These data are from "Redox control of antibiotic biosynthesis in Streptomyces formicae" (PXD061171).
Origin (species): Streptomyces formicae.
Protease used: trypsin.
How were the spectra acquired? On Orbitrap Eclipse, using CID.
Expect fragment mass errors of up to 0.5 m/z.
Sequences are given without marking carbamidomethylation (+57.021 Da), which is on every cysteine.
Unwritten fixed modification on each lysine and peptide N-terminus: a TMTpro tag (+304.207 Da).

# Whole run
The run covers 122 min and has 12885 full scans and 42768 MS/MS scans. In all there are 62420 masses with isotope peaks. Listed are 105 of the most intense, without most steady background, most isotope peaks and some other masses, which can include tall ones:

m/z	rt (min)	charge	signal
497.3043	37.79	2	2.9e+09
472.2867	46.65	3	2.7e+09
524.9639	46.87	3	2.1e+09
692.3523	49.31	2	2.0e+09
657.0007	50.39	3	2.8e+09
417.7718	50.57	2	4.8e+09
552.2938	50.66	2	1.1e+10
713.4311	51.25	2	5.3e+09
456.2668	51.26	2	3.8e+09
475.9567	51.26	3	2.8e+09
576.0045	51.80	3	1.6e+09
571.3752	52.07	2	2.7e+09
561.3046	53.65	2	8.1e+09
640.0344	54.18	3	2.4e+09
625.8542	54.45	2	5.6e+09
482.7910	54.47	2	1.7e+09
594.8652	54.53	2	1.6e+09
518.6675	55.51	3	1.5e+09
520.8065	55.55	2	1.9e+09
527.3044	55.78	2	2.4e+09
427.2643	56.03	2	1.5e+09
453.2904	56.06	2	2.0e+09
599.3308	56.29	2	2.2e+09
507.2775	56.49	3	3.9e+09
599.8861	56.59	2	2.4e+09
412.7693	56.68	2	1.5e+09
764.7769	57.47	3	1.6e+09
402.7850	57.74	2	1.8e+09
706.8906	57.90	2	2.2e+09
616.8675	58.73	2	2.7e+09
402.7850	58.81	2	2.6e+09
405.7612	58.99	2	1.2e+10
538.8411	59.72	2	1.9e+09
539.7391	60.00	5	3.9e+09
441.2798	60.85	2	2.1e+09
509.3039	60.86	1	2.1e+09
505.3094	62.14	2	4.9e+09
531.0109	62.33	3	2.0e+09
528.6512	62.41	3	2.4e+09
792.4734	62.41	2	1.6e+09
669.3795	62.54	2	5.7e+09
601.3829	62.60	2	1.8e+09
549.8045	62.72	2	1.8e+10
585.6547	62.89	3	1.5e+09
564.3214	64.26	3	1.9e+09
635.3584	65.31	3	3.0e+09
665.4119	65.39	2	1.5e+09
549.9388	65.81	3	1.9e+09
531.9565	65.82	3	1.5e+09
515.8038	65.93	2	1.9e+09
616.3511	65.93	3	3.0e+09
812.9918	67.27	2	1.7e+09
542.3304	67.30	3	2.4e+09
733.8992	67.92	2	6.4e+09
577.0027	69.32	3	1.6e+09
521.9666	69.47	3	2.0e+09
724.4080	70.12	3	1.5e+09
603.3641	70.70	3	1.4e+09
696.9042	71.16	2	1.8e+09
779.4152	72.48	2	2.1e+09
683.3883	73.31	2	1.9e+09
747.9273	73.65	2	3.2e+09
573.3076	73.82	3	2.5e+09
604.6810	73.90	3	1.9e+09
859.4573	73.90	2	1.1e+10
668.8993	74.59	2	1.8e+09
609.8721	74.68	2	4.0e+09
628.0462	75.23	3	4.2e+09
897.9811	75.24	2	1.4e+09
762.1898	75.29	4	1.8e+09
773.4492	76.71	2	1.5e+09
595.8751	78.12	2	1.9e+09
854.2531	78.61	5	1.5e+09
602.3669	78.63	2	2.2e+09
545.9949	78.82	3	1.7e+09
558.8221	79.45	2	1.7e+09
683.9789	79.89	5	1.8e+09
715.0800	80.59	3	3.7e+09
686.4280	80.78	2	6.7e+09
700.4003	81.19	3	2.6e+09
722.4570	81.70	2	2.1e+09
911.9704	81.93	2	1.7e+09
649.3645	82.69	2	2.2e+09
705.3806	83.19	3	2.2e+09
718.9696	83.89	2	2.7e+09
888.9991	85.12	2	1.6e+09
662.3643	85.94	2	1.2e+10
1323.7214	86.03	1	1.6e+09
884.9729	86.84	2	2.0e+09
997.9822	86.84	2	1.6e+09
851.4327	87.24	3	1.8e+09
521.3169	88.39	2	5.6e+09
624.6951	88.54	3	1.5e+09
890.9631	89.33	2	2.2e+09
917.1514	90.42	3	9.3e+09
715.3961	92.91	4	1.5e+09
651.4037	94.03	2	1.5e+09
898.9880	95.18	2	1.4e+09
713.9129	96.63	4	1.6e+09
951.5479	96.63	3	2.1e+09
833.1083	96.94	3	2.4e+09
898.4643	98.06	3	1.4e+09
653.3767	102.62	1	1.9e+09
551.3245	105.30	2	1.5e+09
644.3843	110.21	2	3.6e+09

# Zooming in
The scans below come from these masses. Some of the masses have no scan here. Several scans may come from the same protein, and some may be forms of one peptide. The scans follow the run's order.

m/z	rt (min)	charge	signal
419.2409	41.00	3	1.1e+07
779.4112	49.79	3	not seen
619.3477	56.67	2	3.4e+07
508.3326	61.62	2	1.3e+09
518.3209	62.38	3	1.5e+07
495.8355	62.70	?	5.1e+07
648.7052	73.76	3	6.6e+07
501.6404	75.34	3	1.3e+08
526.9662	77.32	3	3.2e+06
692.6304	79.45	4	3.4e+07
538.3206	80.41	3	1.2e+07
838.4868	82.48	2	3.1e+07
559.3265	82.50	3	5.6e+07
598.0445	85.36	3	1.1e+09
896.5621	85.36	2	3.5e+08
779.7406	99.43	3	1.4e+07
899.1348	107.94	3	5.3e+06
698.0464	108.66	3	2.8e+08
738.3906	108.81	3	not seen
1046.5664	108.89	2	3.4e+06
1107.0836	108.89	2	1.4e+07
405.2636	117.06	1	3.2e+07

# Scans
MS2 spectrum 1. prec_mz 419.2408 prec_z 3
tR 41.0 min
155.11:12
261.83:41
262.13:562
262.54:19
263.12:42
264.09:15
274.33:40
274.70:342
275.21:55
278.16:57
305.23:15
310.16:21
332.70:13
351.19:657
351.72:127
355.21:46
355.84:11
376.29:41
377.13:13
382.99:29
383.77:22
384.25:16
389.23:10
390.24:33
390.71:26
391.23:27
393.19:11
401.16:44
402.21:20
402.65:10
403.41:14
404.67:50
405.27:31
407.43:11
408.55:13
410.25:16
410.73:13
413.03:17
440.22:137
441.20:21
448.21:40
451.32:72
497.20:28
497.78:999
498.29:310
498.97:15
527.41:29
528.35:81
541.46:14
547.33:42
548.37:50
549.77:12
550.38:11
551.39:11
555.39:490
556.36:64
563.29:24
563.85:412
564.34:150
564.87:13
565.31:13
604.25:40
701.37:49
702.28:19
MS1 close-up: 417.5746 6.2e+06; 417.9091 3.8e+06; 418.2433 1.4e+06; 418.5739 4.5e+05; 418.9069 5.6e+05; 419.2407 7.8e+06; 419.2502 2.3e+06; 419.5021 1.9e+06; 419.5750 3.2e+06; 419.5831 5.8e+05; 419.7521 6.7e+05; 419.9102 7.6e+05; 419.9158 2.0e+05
Candidate: LHPGVADSR (prob. 99%)
Source protein: Alpha/beta hydrolase fold (KY5_7104, A0A291QKM5)
What each peak is:
262.13,y2
278.16,b2^2+
351.19,y7^2+
355.21,b4^2+
390.24,a1
440.22,b6^2+
448.21,y4
497.78,b7^2+
527.41,a2
547.33,y5
555.39,b2
556.36,b2 iso1
604.25,y6
701.37,y7
702.28,y7 iso1

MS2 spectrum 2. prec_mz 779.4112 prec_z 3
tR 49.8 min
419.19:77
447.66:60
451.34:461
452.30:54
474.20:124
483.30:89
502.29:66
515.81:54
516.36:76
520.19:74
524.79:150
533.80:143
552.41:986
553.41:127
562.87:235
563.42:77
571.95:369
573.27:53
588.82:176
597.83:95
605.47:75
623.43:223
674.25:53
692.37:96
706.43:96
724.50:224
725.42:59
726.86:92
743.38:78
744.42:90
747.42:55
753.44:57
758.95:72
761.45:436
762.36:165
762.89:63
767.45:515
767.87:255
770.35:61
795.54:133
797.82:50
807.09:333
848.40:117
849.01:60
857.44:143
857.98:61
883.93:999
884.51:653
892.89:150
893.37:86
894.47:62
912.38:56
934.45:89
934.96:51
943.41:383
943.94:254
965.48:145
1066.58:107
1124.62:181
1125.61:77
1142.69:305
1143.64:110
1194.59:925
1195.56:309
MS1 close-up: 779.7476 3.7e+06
Candidate: TDGTNTATQPSYATATK (prob. 99%)
Source protein: Internalin, putative (KY5_5654, A0A291QGE2)
What each peak is:
451.34,y1
452.30,y1 iso1
483.30,b7^2+
524.79,b8-H2O^2+
533.80,b8^2+
552.41,y2
553.41,y2 iso1
562.87,y8-H2O^2+
571.95,y8^2+
588.82,b9-H2O^2+
597.83,b9^2+
605.47,y3-H2O
623.43,y3
706.43,y4-H2O
724.50,y4
725.42,y4 iso1
795.54,y5
807.09,b13^2+
848.40,b14-H2O^2+
857.44,b14^2+
883.93,b15-H2O^2+
892.89,b15^2+
934.45,b16-H2O^2+
943.41,b16^2+
965.48,b7
1066.58,b8
1124.62,y8-H2O
1142.69,y8
1143.64,y8 iso1
1194.59,b9
1195.56,b9 iso1

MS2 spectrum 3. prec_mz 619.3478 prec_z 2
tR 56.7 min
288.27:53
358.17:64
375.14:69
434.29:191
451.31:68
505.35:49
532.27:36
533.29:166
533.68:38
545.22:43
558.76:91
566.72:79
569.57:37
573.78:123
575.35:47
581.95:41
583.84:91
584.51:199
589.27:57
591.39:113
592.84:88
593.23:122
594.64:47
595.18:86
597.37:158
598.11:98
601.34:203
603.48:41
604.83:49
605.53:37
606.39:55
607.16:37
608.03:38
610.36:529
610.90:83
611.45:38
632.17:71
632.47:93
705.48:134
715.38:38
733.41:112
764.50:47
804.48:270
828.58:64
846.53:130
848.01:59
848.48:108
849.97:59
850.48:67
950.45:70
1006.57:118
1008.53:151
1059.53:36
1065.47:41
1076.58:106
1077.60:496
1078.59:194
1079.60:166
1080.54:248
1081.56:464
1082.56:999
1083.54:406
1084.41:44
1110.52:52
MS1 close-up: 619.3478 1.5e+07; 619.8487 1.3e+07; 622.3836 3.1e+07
Candidate: EVVTLCGR (prob. 99%)
Source protein: Transcriptional regulator, SARP family (KY5_4192c, A0A291QBN4)
What each peak is:
375.14,y3-NH3
434.29,b1
533.29,b2
589.27,y5-NH3
606.39,y5
610.36,p-H2O^2+
632.47,b3
705.48,y6 or a4
715.38,b4-H2O
733.41,b4
804.48,y7
828.58,b5-H2O
846.53,b5
1006.57,b6

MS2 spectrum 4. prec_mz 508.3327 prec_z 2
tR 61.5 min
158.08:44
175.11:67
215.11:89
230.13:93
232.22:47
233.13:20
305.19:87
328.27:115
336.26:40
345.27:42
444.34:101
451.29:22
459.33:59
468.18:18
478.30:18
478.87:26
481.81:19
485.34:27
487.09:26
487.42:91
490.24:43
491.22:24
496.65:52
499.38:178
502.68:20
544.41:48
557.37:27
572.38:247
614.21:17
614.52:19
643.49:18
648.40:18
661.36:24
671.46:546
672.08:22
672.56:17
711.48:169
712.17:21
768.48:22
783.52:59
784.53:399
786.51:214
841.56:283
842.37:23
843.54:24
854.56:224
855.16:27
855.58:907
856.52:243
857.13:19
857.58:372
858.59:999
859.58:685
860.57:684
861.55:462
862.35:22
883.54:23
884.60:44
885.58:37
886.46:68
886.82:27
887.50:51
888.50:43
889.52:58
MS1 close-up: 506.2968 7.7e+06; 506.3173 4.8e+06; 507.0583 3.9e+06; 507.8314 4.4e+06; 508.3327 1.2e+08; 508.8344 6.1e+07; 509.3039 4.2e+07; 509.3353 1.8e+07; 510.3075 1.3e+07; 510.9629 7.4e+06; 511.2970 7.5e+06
Candidate: PGIVIGR (prob. 99%)
Source protein: Small ribosomal subunit protein uS3 (rpsC, A0ABY3WIY9)
What each peak is:
158.08,y1-NH3
175.11,y1
215.11,y2-NH3
232.22,y2
328.27,y3-NH3
345.27,y3
444.34,y4
459.33,b2
499.38,p-H2O^2+
544.41,a3
557.37,y5
572.38,b3
671.46,b4
784.53,b5
841.56,b6
842.37,b6 iso1

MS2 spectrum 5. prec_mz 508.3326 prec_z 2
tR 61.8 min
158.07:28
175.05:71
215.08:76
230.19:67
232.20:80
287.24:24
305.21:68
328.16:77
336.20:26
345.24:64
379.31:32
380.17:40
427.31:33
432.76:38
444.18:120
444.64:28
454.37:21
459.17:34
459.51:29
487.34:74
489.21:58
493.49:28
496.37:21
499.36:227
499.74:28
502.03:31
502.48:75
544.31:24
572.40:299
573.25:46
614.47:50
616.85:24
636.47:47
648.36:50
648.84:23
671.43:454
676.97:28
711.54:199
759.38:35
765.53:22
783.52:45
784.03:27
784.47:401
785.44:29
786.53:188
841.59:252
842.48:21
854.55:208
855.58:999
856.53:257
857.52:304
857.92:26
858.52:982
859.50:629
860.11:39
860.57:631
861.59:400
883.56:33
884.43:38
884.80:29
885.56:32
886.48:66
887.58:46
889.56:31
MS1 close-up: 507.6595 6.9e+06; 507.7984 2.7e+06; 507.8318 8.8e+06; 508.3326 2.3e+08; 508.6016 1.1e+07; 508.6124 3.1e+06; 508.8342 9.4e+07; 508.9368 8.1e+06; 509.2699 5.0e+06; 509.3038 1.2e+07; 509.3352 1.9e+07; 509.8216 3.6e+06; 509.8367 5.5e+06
The same precursor as scan 4 and at about the same time. Shared peaks include scan 4's b3, b4, b5, b6, y1, y2, y3 and y4.
Candidate: PGIVIGR (prob. 99%)
Source protein: Small ribosomal subunit protein uS3 (rpsC, A0ABY3WIY9)
What each peak is:
158.07,y1-NH3
175.05,y1
215.08,y2-NH3
232.20,y2
328.16,y3-NH3
345.24,y3
427.31,y4-NH3
444.18,y4
459.17,b2
499.36,p-H2O^2+
544.31,a3
572.40,b3
573.25,b3 iso1
614.47,y6
671.43,b4
784.47,b5
785.44,b5 iso1
841.59,b6
842.48,b6 iso1

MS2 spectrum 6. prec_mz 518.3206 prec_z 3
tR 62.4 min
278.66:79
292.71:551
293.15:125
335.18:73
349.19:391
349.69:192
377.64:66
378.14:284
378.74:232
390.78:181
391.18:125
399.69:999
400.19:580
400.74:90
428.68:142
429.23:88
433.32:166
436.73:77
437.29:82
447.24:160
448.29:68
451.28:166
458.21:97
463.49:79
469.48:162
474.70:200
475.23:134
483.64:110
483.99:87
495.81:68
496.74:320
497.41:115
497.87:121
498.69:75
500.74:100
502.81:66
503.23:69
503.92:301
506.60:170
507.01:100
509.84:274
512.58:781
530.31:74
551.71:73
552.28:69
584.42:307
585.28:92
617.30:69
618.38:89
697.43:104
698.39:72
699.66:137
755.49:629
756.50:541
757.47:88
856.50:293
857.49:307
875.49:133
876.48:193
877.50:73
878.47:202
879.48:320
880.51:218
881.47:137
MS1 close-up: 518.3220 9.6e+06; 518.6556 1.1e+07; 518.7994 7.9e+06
Candidate: AAHITPTVVALR (prob. 99%)
Source protein: Glutamyl-tRNA reductase (hemA, A0A291QDA0)
What each peak is:
292.71,b3^2+
349.19,b4^2+
378.14,y7^2+
399.69,b5^2+
428.68,y8^2+
447.24,b2
458.21,y4
512.58,p-H2O^3+
584.42,b3
585.28,b3 iso1
697.43,b4
755.49,y7
856.50,y8

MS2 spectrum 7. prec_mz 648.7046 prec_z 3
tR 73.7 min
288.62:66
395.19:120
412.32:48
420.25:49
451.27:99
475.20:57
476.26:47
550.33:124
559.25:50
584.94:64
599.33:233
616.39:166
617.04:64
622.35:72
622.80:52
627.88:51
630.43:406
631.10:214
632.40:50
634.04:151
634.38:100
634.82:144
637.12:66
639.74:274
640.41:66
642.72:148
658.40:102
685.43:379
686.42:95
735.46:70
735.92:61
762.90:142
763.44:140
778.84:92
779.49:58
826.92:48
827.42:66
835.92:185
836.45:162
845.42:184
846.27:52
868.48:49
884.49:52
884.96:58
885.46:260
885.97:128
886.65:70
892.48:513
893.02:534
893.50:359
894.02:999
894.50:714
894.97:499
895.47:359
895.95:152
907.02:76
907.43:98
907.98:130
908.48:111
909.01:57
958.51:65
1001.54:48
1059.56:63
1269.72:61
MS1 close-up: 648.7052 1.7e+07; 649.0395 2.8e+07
Candidate: DRVPLTLCPLSNVR (prob. 99%)
Source protein: Adenine deaminase (KY5_2662c, A0A291Q7C1)
What each peak is:
420.25,b1
475.20,y4
550.33,b7^2+
559.25,b2-NH3
630.43,b8^2+
642.72,p-H2O^3+
658.40,b3-NH3
685.43,y6
686.42,y6 iso1
735.46,b10^2+
762.90,y13^2+
778.84,b11^2+
826.92,b12-H2O^2+
835.92,b12^2+
845.42,y7
846.27,y7 iso1
868.48,b5-NH3
885.97,b13^2+
958.51,y8
1059.56,y9
1269.72,y11

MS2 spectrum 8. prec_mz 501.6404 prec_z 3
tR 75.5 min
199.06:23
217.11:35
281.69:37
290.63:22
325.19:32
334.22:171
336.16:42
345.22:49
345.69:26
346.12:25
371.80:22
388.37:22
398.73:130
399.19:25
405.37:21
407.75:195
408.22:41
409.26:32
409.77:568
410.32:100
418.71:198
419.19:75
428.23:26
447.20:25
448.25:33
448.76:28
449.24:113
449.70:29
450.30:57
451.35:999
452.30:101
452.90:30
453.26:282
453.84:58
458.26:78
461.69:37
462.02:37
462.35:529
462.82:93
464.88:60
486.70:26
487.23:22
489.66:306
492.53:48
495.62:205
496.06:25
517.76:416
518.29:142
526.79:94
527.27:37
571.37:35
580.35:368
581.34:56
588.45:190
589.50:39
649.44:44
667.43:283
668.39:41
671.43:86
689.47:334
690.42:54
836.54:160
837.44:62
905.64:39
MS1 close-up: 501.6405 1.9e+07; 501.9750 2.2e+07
Candidate: LGITTDFK (prob. 75%)
Source protein: Small ribosomal subunit protein uS3 (rpsC, A0ABY3WIY9), if the peptide is right
What each peak is:
398.73,y4-H2O^2+
407.75,y4^2+
449.24,y5-H2O^2+
451.35,y1
452.30,y1 iso1
453.26,b6^2+
517.76,b7-H2O^2+
526.79,b7^2+
580.35,y2-H2O
581.34,y2-H2O iso1
588.45,b3
589.50,b3 iso1
671.43,b4-H2O
689.47,b4
690.42,b4 iso1
905.64,b6

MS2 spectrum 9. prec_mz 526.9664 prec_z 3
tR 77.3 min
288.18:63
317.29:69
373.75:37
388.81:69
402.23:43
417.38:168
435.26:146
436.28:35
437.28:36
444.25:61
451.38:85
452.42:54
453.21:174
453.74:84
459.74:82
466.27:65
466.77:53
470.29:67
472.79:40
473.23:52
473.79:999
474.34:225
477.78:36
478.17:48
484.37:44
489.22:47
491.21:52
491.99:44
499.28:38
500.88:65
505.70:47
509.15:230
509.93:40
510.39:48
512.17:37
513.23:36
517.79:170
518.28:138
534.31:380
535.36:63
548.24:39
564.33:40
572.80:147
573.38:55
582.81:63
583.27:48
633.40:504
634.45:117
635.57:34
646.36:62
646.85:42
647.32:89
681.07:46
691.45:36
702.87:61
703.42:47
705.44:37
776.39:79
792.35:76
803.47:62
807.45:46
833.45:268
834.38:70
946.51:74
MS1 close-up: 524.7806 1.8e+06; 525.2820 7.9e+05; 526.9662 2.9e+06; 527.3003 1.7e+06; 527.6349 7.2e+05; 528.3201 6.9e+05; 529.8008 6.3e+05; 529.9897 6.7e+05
Candidate: AGDVEGIVVM(ox)IR (prob. 99%)
Source protein: Alpha/beta hydrolase fold (KY5_7104, A0A291QKM5)
What each peak is:
288.18,y2
373.75,y6^2+
402.23,y7^2+
417.38,b6^2+
435.26,y3
436.28,y3 iso1
466.77,y8^2+
473.79,b7^2+
534.31,y4
535.36,y4 iso1
548.24,b3
572.80,b9^2+
633.40,y5
634.45,y5 iso1
646.36,b10^2+
647.32,b4
776.39,b5
803.47,y7
833.45,b6
834.38,b6 iso1
946.51,b7

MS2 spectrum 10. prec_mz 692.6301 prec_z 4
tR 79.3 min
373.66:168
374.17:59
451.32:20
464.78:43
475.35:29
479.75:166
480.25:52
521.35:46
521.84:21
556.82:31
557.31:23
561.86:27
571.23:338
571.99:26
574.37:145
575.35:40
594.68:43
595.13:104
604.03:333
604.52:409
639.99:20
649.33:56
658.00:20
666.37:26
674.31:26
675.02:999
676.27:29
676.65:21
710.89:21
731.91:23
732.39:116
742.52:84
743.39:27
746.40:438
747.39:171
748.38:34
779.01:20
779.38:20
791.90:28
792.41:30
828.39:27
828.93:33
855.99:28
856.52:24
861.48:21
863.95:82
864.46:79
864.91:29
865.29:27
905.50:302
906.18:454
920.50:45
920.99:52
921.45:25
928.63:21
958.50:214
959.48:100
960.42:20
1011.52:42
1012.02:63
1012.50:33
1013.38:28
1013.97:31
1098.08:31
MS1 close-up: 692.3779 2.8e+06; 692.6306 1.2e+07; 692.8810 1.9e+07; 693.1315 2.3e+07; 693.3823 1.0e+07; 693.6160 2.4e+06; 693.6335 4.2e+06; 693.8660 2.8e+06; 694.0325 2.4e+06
Candidate: AVVPAWLAVHPHQVPDPPVYDR (prob. 99%)
Source protein: Alpha/beta hydrolase fold (KY5_7104, A0A291QKM5)
What each peak is:
373.66,y6^2+
475.35,b2
479.75,y8^2+
571.23,b13^3+
574.37,b3
575.35,b3 iso1
604.03,b14^3+
649.33,y5
675.02,b10^2+ or b16^3+
732.39,y19^3+
742.52,b5
743.39,b5 iso1
746.40,y6
747.39,y6 iso1
779.01,y13^2+
828.39,y14^2+
861.48,y7
863.95,y15^2+
905.50,b14^2+
920.50,y16^2+
928.63,b6
958.50,y8
959.48,y8 iso1

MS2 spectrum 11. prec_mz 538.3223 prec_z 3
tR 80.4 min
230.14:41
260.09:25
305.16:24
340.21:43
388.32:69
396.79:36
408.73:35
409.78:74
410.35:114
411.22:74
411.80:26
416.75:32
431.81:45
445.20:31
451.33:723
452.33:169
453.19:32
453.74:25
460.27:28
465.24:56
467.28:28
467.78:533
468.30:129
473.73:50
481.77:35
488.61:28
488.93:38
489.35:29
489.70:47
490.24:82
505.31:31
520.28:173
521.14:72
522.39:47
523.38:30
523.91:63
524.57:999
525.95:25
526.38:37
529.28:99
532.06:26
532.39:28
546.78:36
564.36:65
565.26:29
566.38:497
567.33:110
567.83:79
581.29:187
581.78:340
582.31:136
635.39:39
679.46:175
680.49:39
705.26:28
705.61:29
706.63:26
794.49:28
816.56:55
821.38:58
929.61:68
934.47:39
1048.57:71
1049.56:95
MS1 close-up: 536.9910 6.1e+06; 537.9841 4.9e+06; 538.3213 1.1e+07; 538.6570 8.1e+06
Candidate: TSAAWLIDK (prob. 99%)
Source protein: UDP-N-acetylenolpyruvoylglucosamine reductase (murB, A0A291QDK7)
What each peak is:
396.79,y4^2+
451.33,y1
452.33,y1 iso1
467.78,b6^2+
490.24,y5^2+
524.57,b7^2+
564.36,b3
565.26,b3 iso1
566.38,y2
567.33,y2 iso1
581.78,b8^2+
635.39,b4
679.46,y3
680.49,y3 iso1
821.38,b5
934.47,b6
1049.56,y6

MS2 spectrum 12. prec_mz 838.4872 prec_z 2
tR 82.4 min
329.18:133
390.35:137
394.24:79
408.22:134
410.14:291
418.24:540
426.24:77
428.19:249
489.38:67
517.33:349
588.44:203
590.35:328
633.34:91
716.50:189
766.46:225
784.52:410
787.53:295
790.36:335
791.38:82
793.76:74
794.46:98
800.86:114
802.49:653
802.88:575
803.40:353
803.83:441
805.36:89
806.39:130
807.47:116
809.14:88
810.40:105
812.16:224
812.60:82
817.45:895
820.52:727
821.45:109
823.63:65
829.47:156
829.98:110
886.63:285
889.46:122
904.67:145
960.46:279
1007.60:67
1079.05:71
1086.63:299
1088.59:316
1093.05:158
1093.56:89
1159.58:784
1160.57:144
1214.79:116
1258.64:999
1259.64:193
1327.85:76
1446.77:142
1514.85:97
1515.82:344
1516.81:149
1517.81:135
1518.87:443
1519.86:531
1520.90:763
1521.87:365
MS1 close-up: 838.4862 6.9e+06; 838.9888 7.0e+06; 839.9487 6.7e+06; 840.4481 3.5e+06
Candidate: LVAQAVAEQLSSR (prob. 99%)
Source protein: Small ribosomal subunit protein uS3 (rpsC, A0ABY3WIY9)
What each peak is:
390.35,a1
418.24,b1
489.38,a2
517.33,b2
588.44,b3
590.35,y5
716.50,b4
787.53,b5
790.36,y7
791.38,y7 iso1
829.47,p-H2O^2+
886.63,b6
889.46,y8
960.46,y9
1086.63,b8
1088.59,y10
1159.58,y11
1160.57,y11 iso1
1214.79,b9
1258.64,y12
1259.64,y12 iso1
1327.85,b10

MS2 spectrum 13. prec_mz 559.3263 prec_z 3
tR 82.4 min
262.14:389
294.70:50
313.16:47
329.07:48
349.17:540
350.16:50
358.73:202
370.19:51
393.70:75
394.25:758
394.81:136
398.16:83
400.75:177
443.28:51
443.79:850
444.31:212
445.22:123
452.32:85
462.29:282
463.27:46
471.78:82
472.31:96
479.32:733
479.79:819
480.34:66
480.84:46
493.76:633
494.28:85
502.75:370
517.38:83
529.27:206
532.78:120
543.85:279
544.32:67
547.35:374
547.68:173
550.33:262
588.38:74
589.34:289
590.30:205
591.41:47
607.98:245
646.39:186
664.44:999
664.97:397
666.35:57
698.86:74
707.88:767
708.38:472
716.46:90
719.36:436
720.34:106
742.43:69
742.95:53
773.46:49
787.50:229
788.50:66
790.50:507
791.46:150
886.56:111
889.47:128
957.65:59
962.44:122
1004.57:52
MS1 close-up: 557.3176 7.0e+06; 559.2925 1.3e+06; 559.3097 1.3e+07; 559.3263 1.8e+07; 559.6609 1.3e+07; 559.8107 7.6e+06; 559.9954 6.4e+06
Same neutral mass as scan 12, in a different charge state and at about the same time. The peaks in common include scan 12's b2, b3, b4, b5, b6, y5, y7 and y8.
Candidate: LVAQAVAEQLSSR (prob. 99%)
Source protein: Small ribosomal subunit protein uS3 (rpsC, A0ABY3WIY9)
What each peak is:
262.14,y2
349.17,y3
350.16,y3 iso1
443.79,b6^2+
462.29,y4
463.27,y4 iso1
471.78,y9-H2O^2+
479.79,b7^2+
517.38,b2
543.85,b8^2+
588.38,b3
590.30,y5
591.41,y5 iso1
607.98,b9^2+
664.44,b10^2+
698.86,b11-H2O^2+
707.88,b11^2+
716.46,b4
719.36,y6
720.34,y6 iso1
742.43,b12-H2O^2+
773.46,y7-NH3
787.50,b5
788.50,b5 iso1
790.50,y7
791.46,y7 iso1
886.56,b6
889.47,y8
957.65,b7

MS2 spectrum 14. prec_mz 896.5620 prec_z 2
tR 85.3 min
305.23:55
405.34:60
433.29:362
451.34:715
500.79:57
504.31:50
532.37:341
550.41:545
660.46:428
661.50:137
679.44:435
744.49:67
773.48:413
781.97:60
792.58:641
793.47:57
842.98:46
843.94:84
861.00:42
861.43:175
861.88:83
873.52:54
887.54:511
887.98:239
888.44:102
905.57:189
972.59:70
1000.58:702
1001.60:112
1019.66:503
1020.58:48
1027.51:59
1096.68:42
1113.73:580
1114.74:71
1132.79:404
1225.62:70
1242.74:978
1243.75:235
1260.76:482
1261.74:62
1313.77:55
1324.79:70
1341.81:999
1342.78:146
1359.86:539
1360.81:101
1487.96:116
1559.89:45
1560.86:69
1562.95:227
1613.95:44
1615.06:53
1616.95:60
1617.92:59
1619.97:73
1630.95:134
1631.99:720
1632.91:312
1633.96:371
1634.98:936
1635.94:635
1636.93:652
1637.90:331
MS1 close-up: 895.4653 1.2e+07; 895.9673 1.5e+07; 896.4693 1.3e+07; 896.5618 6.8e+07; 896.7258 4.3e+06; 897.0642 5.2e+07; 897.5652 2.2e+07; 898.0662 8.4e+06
Candidate: QVQLNILEVK (prob. 99%)
Source protein: Small ribosomal subunit protein uS3 (rpsC, A0ABY3WIY9)
What each peak is:
405.34,a1
433.29,b1
451.34,y1
504.31,a2
532.37,b2
550.41,y2
660.46,b3
661.50,b3 iso1
679.44,y3
773.48,b4
792.58,y4
793.47,y4 iso1
905.57,y5
972.59,a6
1000.58,b6
1001.60,b6 iso1
1019.66,y6
1020.58,y6 iso1
1096.68,b7-NH3
1113.73,b7
1132.79,y7
1225.62,b8-NH3
1242.74,b8
1260.76,y8
1261.74,y8 iso1
1313.77,a9
1324.79,b9-NH3
1341.81,b9
1342.78,b9 iso1
1359.86,y9
1360.81,y9 iso1

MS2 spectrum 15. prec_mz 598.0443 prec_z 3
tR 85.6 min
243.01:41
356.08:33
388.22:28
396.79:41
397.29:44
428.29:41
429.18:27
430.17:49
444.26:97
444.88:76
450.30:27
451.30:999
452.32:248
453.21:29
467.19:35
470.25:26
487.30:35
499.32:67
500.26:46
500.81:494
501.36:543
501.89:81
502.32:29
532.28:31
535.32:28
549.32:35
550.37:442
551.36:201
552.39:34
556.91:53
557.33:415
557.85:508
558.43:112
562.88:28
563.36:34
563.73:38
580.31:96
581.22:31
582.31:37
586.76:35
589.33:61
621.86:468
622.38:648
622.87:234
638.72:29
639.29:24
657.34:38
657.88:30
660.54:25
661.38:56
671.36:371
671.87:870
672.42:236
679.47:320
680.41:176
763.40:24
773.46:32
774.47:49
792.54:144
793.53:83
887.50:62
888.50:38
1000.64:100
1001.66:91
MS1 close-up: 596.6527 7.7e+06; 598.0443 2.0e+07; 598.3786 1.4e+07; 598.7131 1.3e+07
Same neutral mass as scan 14, at another charge and at about the same time. The peaks in common include scan 14's b2, b3, b4, b6, y1, y2, y3 and y4.
Candidate: QVQLNILEVK (prob. 99%)
Source protein: Small ribosomal subunit protein uS3 (rpsC, A0ABY3WIY9)
What each peak is:
396.79,y4^2+
444.26,b5^2+
451.30,y1
452.32,y1 iso1
500.81,b6^2+
532.28,b2
550.37,y2
551.36,y2 iso1
557.85,b7^2+
621.86,b8^2+
660.54,b3
671.87,b9^2+
679.47,y3
773.46,b4
792.54,y4
793.53,y4 iso1
887.50,b5
888.50,b5 iso1
1000.64,b6

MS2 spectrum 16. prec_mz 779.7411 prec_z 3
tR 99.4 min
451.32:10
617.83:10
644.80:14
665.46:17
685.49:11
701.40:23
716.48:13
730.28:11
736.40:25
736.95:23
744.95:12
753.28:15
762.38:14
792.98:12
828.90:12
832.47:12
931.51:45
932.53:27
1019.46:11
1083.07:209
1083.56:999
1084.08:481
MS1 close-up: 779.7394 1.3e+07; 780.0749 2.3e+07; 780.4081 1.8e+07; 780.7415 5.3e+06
Candidate: LGELDVPCVLALAEHDQPG (prob. 90%)
Source protein: Alpha/beta hydrolase fold (KY5_7104, A0A291QKM5)
What each peak is:
931.51,b6
932.53,b6 iso1
1083.56,b17^2+

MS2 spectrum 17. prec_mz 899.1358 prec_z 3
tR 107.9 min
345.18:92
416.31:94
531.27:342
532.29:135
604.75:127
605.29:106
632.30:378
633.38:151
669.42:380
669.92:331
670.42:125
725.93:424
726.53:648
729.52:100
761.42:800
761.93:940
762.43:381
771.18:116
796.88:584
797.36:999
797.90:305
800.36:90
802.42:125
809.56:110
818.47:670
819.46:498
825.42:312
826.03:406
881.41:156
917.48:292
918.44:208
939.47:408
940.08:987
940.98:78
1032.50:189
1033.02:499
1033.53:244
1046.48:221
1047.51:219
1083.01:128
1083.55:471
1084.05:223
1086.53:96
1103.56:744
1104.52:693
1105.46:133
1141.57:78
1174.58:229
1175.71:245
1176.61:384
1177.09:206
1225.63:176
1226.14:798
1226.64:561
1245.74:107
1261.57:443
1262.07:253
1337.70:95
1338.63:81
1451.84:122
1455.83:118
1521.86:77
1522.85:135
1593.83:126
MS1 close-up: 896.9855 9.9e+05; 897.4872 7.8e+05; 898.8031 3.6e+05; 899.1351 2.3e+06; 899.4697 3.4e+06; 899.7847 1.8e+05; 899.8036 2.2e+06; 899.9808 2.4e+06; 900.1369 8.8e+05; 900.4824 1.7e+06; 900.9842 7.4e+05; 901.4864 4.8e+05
Candidate: GFALDGTELELAAGEVWTDAVAR (prob. 90%)
Source protein: UDP-N-acetylenolpyruvoylglucosamine reductase (murB, A0A291QDK7)
What each peak is:
345.18,y3
416.31,y4
531.27,y5
532.29,y5 iso1
632.30,y6
633.38,y6 iso1
725.93,b11^2+
761.42,b12^2+
797.36,b13^2+
800.36,y7-H2O
818.47,y7
825.42,b14^2+
917.48,y8
918.44,y8 iso1
939.47,b16^2+
1033.02,b17^2+
1046.48,y9
1083.55,b18^2+
1086.53,y10-NH3
1103.56,y10
1174.58,y11
1225.63,b21^2+
1245.74,y12
1261.57,b22^2+
1337.70,b10
1338.63,b10 iso1
1521.86,b12

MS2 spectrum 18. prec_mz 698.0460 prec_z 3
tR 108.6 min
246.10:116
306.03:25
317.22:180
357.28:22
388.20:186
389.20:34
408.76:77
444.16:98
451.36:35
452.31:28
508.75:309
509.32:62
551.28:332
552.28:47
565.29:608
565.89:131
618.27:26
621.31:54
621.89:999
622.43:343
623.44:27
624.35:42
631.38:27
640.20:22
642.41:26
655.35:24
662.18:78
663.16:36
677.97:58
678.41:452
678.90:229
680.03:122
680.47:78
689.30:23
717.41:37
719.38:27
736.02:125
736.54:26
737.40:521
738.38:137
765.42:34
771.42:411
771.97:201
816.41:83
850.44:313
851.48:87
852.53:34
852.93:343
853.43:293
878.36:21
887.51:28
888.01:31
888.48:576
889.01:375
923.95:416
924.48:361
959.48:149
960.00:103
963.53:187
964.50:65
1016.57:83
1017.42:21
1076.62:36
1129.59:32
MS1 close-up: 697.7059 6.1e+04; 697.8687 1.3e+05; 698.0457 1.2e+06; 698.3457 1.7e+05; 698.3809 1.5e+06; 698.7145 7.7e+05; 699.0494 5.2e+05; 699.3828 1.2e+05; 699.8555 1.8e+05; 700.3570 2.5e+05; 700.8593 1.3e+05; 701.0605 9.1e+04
Candidate: EPDAVAEIILDAYAAAR (prob. 99%)
Source protein: Alpha/beta hydrolase fold (KY5_7104, A0A291QKM5)
What each peak is:
246.10,y2
317.22,y3
388.20,y4
389.20,y4 iso1
508.75,b7^2+
551.28,y5
552.28,y5 iso1
565.29,b8^2+
618.27,a3
621.89,b9^2+
622.43,y6
623.44,y6 iso1
678.41,b10^2+
717.41,b4
719.38,y7-H2O
736.02,b11^2+
737.40,y7
738.38,y7 iso1
771.42,b12^2+
816.41,b5
850.44,y8
851.48,y8 iso1
852.93,b13^2+
887.51,b6
888.48,b14^2+
923.95,b15^2+
959.48,b16^2+
963.53,y9
964.50,y9 iso1
1016.57,b7
1017.42,b7 iso1
1076.62,y10
1129.59,b8

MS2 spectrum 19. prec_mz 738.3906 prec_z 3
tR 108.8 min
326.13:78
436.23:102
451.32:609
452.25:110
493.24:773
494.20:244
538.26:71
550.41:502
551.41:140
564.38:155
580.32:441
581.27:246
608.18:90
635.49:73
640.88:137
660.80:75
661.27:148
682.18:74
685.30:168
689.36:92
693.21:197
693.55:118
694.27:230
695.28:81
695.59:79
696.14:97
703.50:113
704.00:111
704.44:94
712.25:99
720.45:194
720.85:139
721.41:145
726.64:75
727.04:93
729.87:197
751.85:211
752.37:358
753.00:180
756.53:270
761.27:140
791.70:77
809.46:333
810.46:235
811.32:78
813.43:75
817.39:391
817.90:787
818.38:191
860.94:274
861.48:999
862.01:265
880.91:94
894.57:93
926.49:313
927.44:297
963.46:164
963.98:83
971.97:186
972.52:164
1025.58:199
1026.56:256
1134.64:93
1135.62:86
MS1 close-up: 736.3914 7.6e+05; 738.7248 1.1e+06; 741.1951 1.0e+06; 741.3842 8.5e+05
Candidate: DFELPLDWSLISGFNR (prob. 90%)
Source protein: Methylated-DNA--protein-cysteine methyltransferase (KY5_1900, A0A291Q5V3)
What each peak is:
436.23,y3
493.24,y4
494.20,y4 iso1
580.32,y5
660.80,b8^2+
693.21,y6
695.59,b9-H2O^2+
761.27,b10^2+
809.46,b4
817.90,b11^2+
860.94,b12^2+
1134.64,b7

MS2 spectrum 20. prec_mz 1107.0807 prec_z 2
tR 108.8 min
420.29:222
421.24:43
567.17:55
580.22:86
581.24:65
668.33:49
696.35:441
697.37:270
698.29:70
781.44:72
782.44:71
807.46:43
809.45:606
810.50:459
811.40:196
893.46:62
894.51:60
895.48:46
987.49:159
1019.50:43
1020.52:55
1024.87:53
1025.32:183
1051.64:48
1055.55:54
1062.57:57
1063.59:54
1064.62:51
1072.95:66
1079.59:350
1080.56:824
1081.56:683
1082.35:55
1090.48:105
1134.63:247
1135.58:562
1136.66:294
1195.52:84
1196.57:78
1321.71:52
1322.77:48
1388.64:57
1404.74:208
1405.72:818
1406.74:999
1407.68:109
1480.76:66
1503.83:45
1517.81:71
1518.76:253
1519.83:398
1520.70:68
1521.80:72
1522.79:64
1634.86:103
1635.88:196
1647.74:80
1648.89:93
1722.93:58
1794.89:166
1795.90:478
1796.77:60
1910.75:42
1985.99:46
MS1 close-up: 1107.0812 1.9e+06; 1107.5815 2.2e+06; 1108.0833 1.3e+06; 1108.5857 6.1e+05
Same neutral mass as scan 19, in a different charge state and at about the same time. Shared peaks include scan 19's b4, b7 and y5.
Candidate: DFELPLDWSLISGFNR (prob. 99%)
Source protein: Methylated-DNA--protein-cysteine methyltransferase (KY5_1900, A0A291Q5V3)
What each peak is:
420.29,b1
421.24,b1 iso1
580.22,y5
668.33,a3
696.35,b3
781.44,a4
809.45,b4
893.46,y8
1019.50,b6
1062.57,y9-NH3
1079.59,y9
1134.63,b7
1404.74,y12
1503.83,b10-NH3
1517.81,y13

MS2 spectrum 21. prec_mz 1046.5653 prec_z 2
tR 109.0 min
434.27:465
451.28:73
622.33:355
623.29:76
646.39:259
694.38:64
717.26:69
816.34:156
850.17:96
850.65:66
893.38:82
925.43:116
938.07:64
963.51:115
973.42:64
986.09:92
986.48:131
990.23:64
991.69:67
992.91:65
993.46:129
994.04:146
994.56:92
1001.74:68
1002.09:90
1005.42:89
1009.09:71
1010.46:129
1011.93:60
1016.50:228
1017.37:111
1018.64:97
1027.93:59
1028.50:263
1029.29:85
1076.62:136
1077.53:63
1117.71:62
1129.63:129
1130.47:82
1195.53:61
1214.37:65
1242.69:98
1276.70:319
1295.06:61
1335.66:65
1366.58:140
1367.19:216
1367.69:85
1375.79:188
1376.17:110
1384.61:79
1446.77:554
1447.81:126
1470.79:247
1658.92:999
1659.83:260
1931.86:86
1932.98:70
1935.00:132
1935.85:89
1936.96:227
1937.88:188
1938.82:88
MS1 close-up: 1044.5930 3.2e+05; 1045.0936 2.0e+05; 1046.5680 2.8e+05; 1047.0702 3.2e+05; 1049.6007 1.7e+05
Same neutral mass as scan 18, at another charge and at about the same time. Recurring here: that scan's b4, b5, b7, b8, y6, y8, y9 and y10.
Candidate: EPDAVAEIILDAYAAAR (prob. 99%)
Source protein: Alpha/beta hydrolase fold (KY5_7104, A0A291QKM5)
What each peak is:
434.27,b1
622.33,y6
623.29,y6 iso1
646.39,b3
717.26,b4
816.34,b5
850.65,y8
963.51,y9
1016.50,b7
1017.37,b7 iso1
1076.62,y10
1077.53,y10 iso1
1129.63,b8
1130.47,b8 iso1
1242.69,b9
1276.70,y12
1375.79,y13
1446.77,y14
1447.81,y14 iso1
1470.79,b11
1658.92,y16
1659.83,y16 iso1

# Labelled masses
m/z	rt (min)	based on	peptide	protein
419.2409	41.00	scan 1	LHPGVADSR	Alpha/beta hydrolase fold (A0A291QKM5)
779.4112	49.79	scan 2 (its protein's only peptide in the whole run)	TDGTNTATQPSYATATK	Internalin, putative (A0A291QGE2) (rests on one peptide)
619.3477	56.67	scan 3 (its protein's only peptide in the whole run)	EVVTLCGR	Transcriptional regulator, SARP family (A0A291QBN4) (rests on one peptide)
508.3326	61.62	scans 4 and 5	PGIVIGR	rpsC
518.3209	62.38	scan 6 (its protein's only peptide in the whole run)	AAHITPTVVALR	hemA (rests on one peptide)
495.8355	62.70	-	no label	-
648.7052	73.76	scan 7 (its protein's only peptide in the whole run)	DRVPLTLCPLSNVR	Adenine deaminase (A0A291Q7C1) (rests on one peptide)
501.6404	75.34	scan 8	LGITTDFK (uncertain)	rpsC, if the peptide is right
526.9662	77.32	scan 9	AGDVEGIVVM(ox)IR	Alpha/beta hydrolase fold (A0A291QKM5)
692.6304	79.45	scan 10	AVVPAWLAVHPHQVPDPPVYDR	Alpha/beta hydrolase fold (A0A291QKM5)
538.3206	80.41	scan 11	TSAAWLIDK	murB
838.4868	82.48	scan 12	LVAQAVAEQLSSR	rpsC
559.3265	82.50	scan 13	LVAQAVAEQLSSR	rpsC
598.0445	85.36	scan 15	QVQLNILEVK	rpsC
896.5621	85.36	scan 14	QVQLNILEVK	rpsC
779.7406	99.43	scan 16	LGELDVPCVLALAEHDQPG	Alpha/beta hydrolase fold (A0A291QKM5)
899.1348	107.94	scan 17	GFALDGTELELAAGEVWTDAVAR	murB
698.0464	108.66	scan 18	EPDAVAEIILDAYAAAR	Alpha/beta hydrolase fold (A0A291QKM5)
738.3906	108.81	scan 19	DFELPLDWSLISGFNR	Methylated-DNA--protein-cysteine methyltransferase (A0A291Q5V3)
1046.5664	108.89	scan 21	EPDAVAEIILDAYAAAR	Alpha/beta hydrolase fold (A0A291QKM5)
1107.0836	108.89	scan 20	DFELPLDWSLISGFNR	Methylated-DNA--protein-cysteine methyltransferase (A0A291Q5V3)
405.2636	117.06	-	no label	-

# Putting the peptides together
- Scans 1, 9, 10, 16, 18 and 21: 5 peptides of Alpha/beta hydrolase fold (KY5_7104, A0A291QKM5). These scans cover residues 33-41, 146-157, 177-217 and 248-264 of its 264 residues.
- Scans 4, 5, 12, 13, 14 and 15: 3 peptides of Small ribosomal subunit protein uS3 (rpsC, A0ABY3WIY9). These scans cover residues 72-78, 97-106 and 114-126 of its 279 residues. Scan 8 may belong here too.
- Scans 11 and 17: 2 peptides of UDP-N-acetylenolpyruvoylglucosamine reductase (murB, A0A291QDK7). These scans cover residues 74-96 and 280-288 of its 351 residues.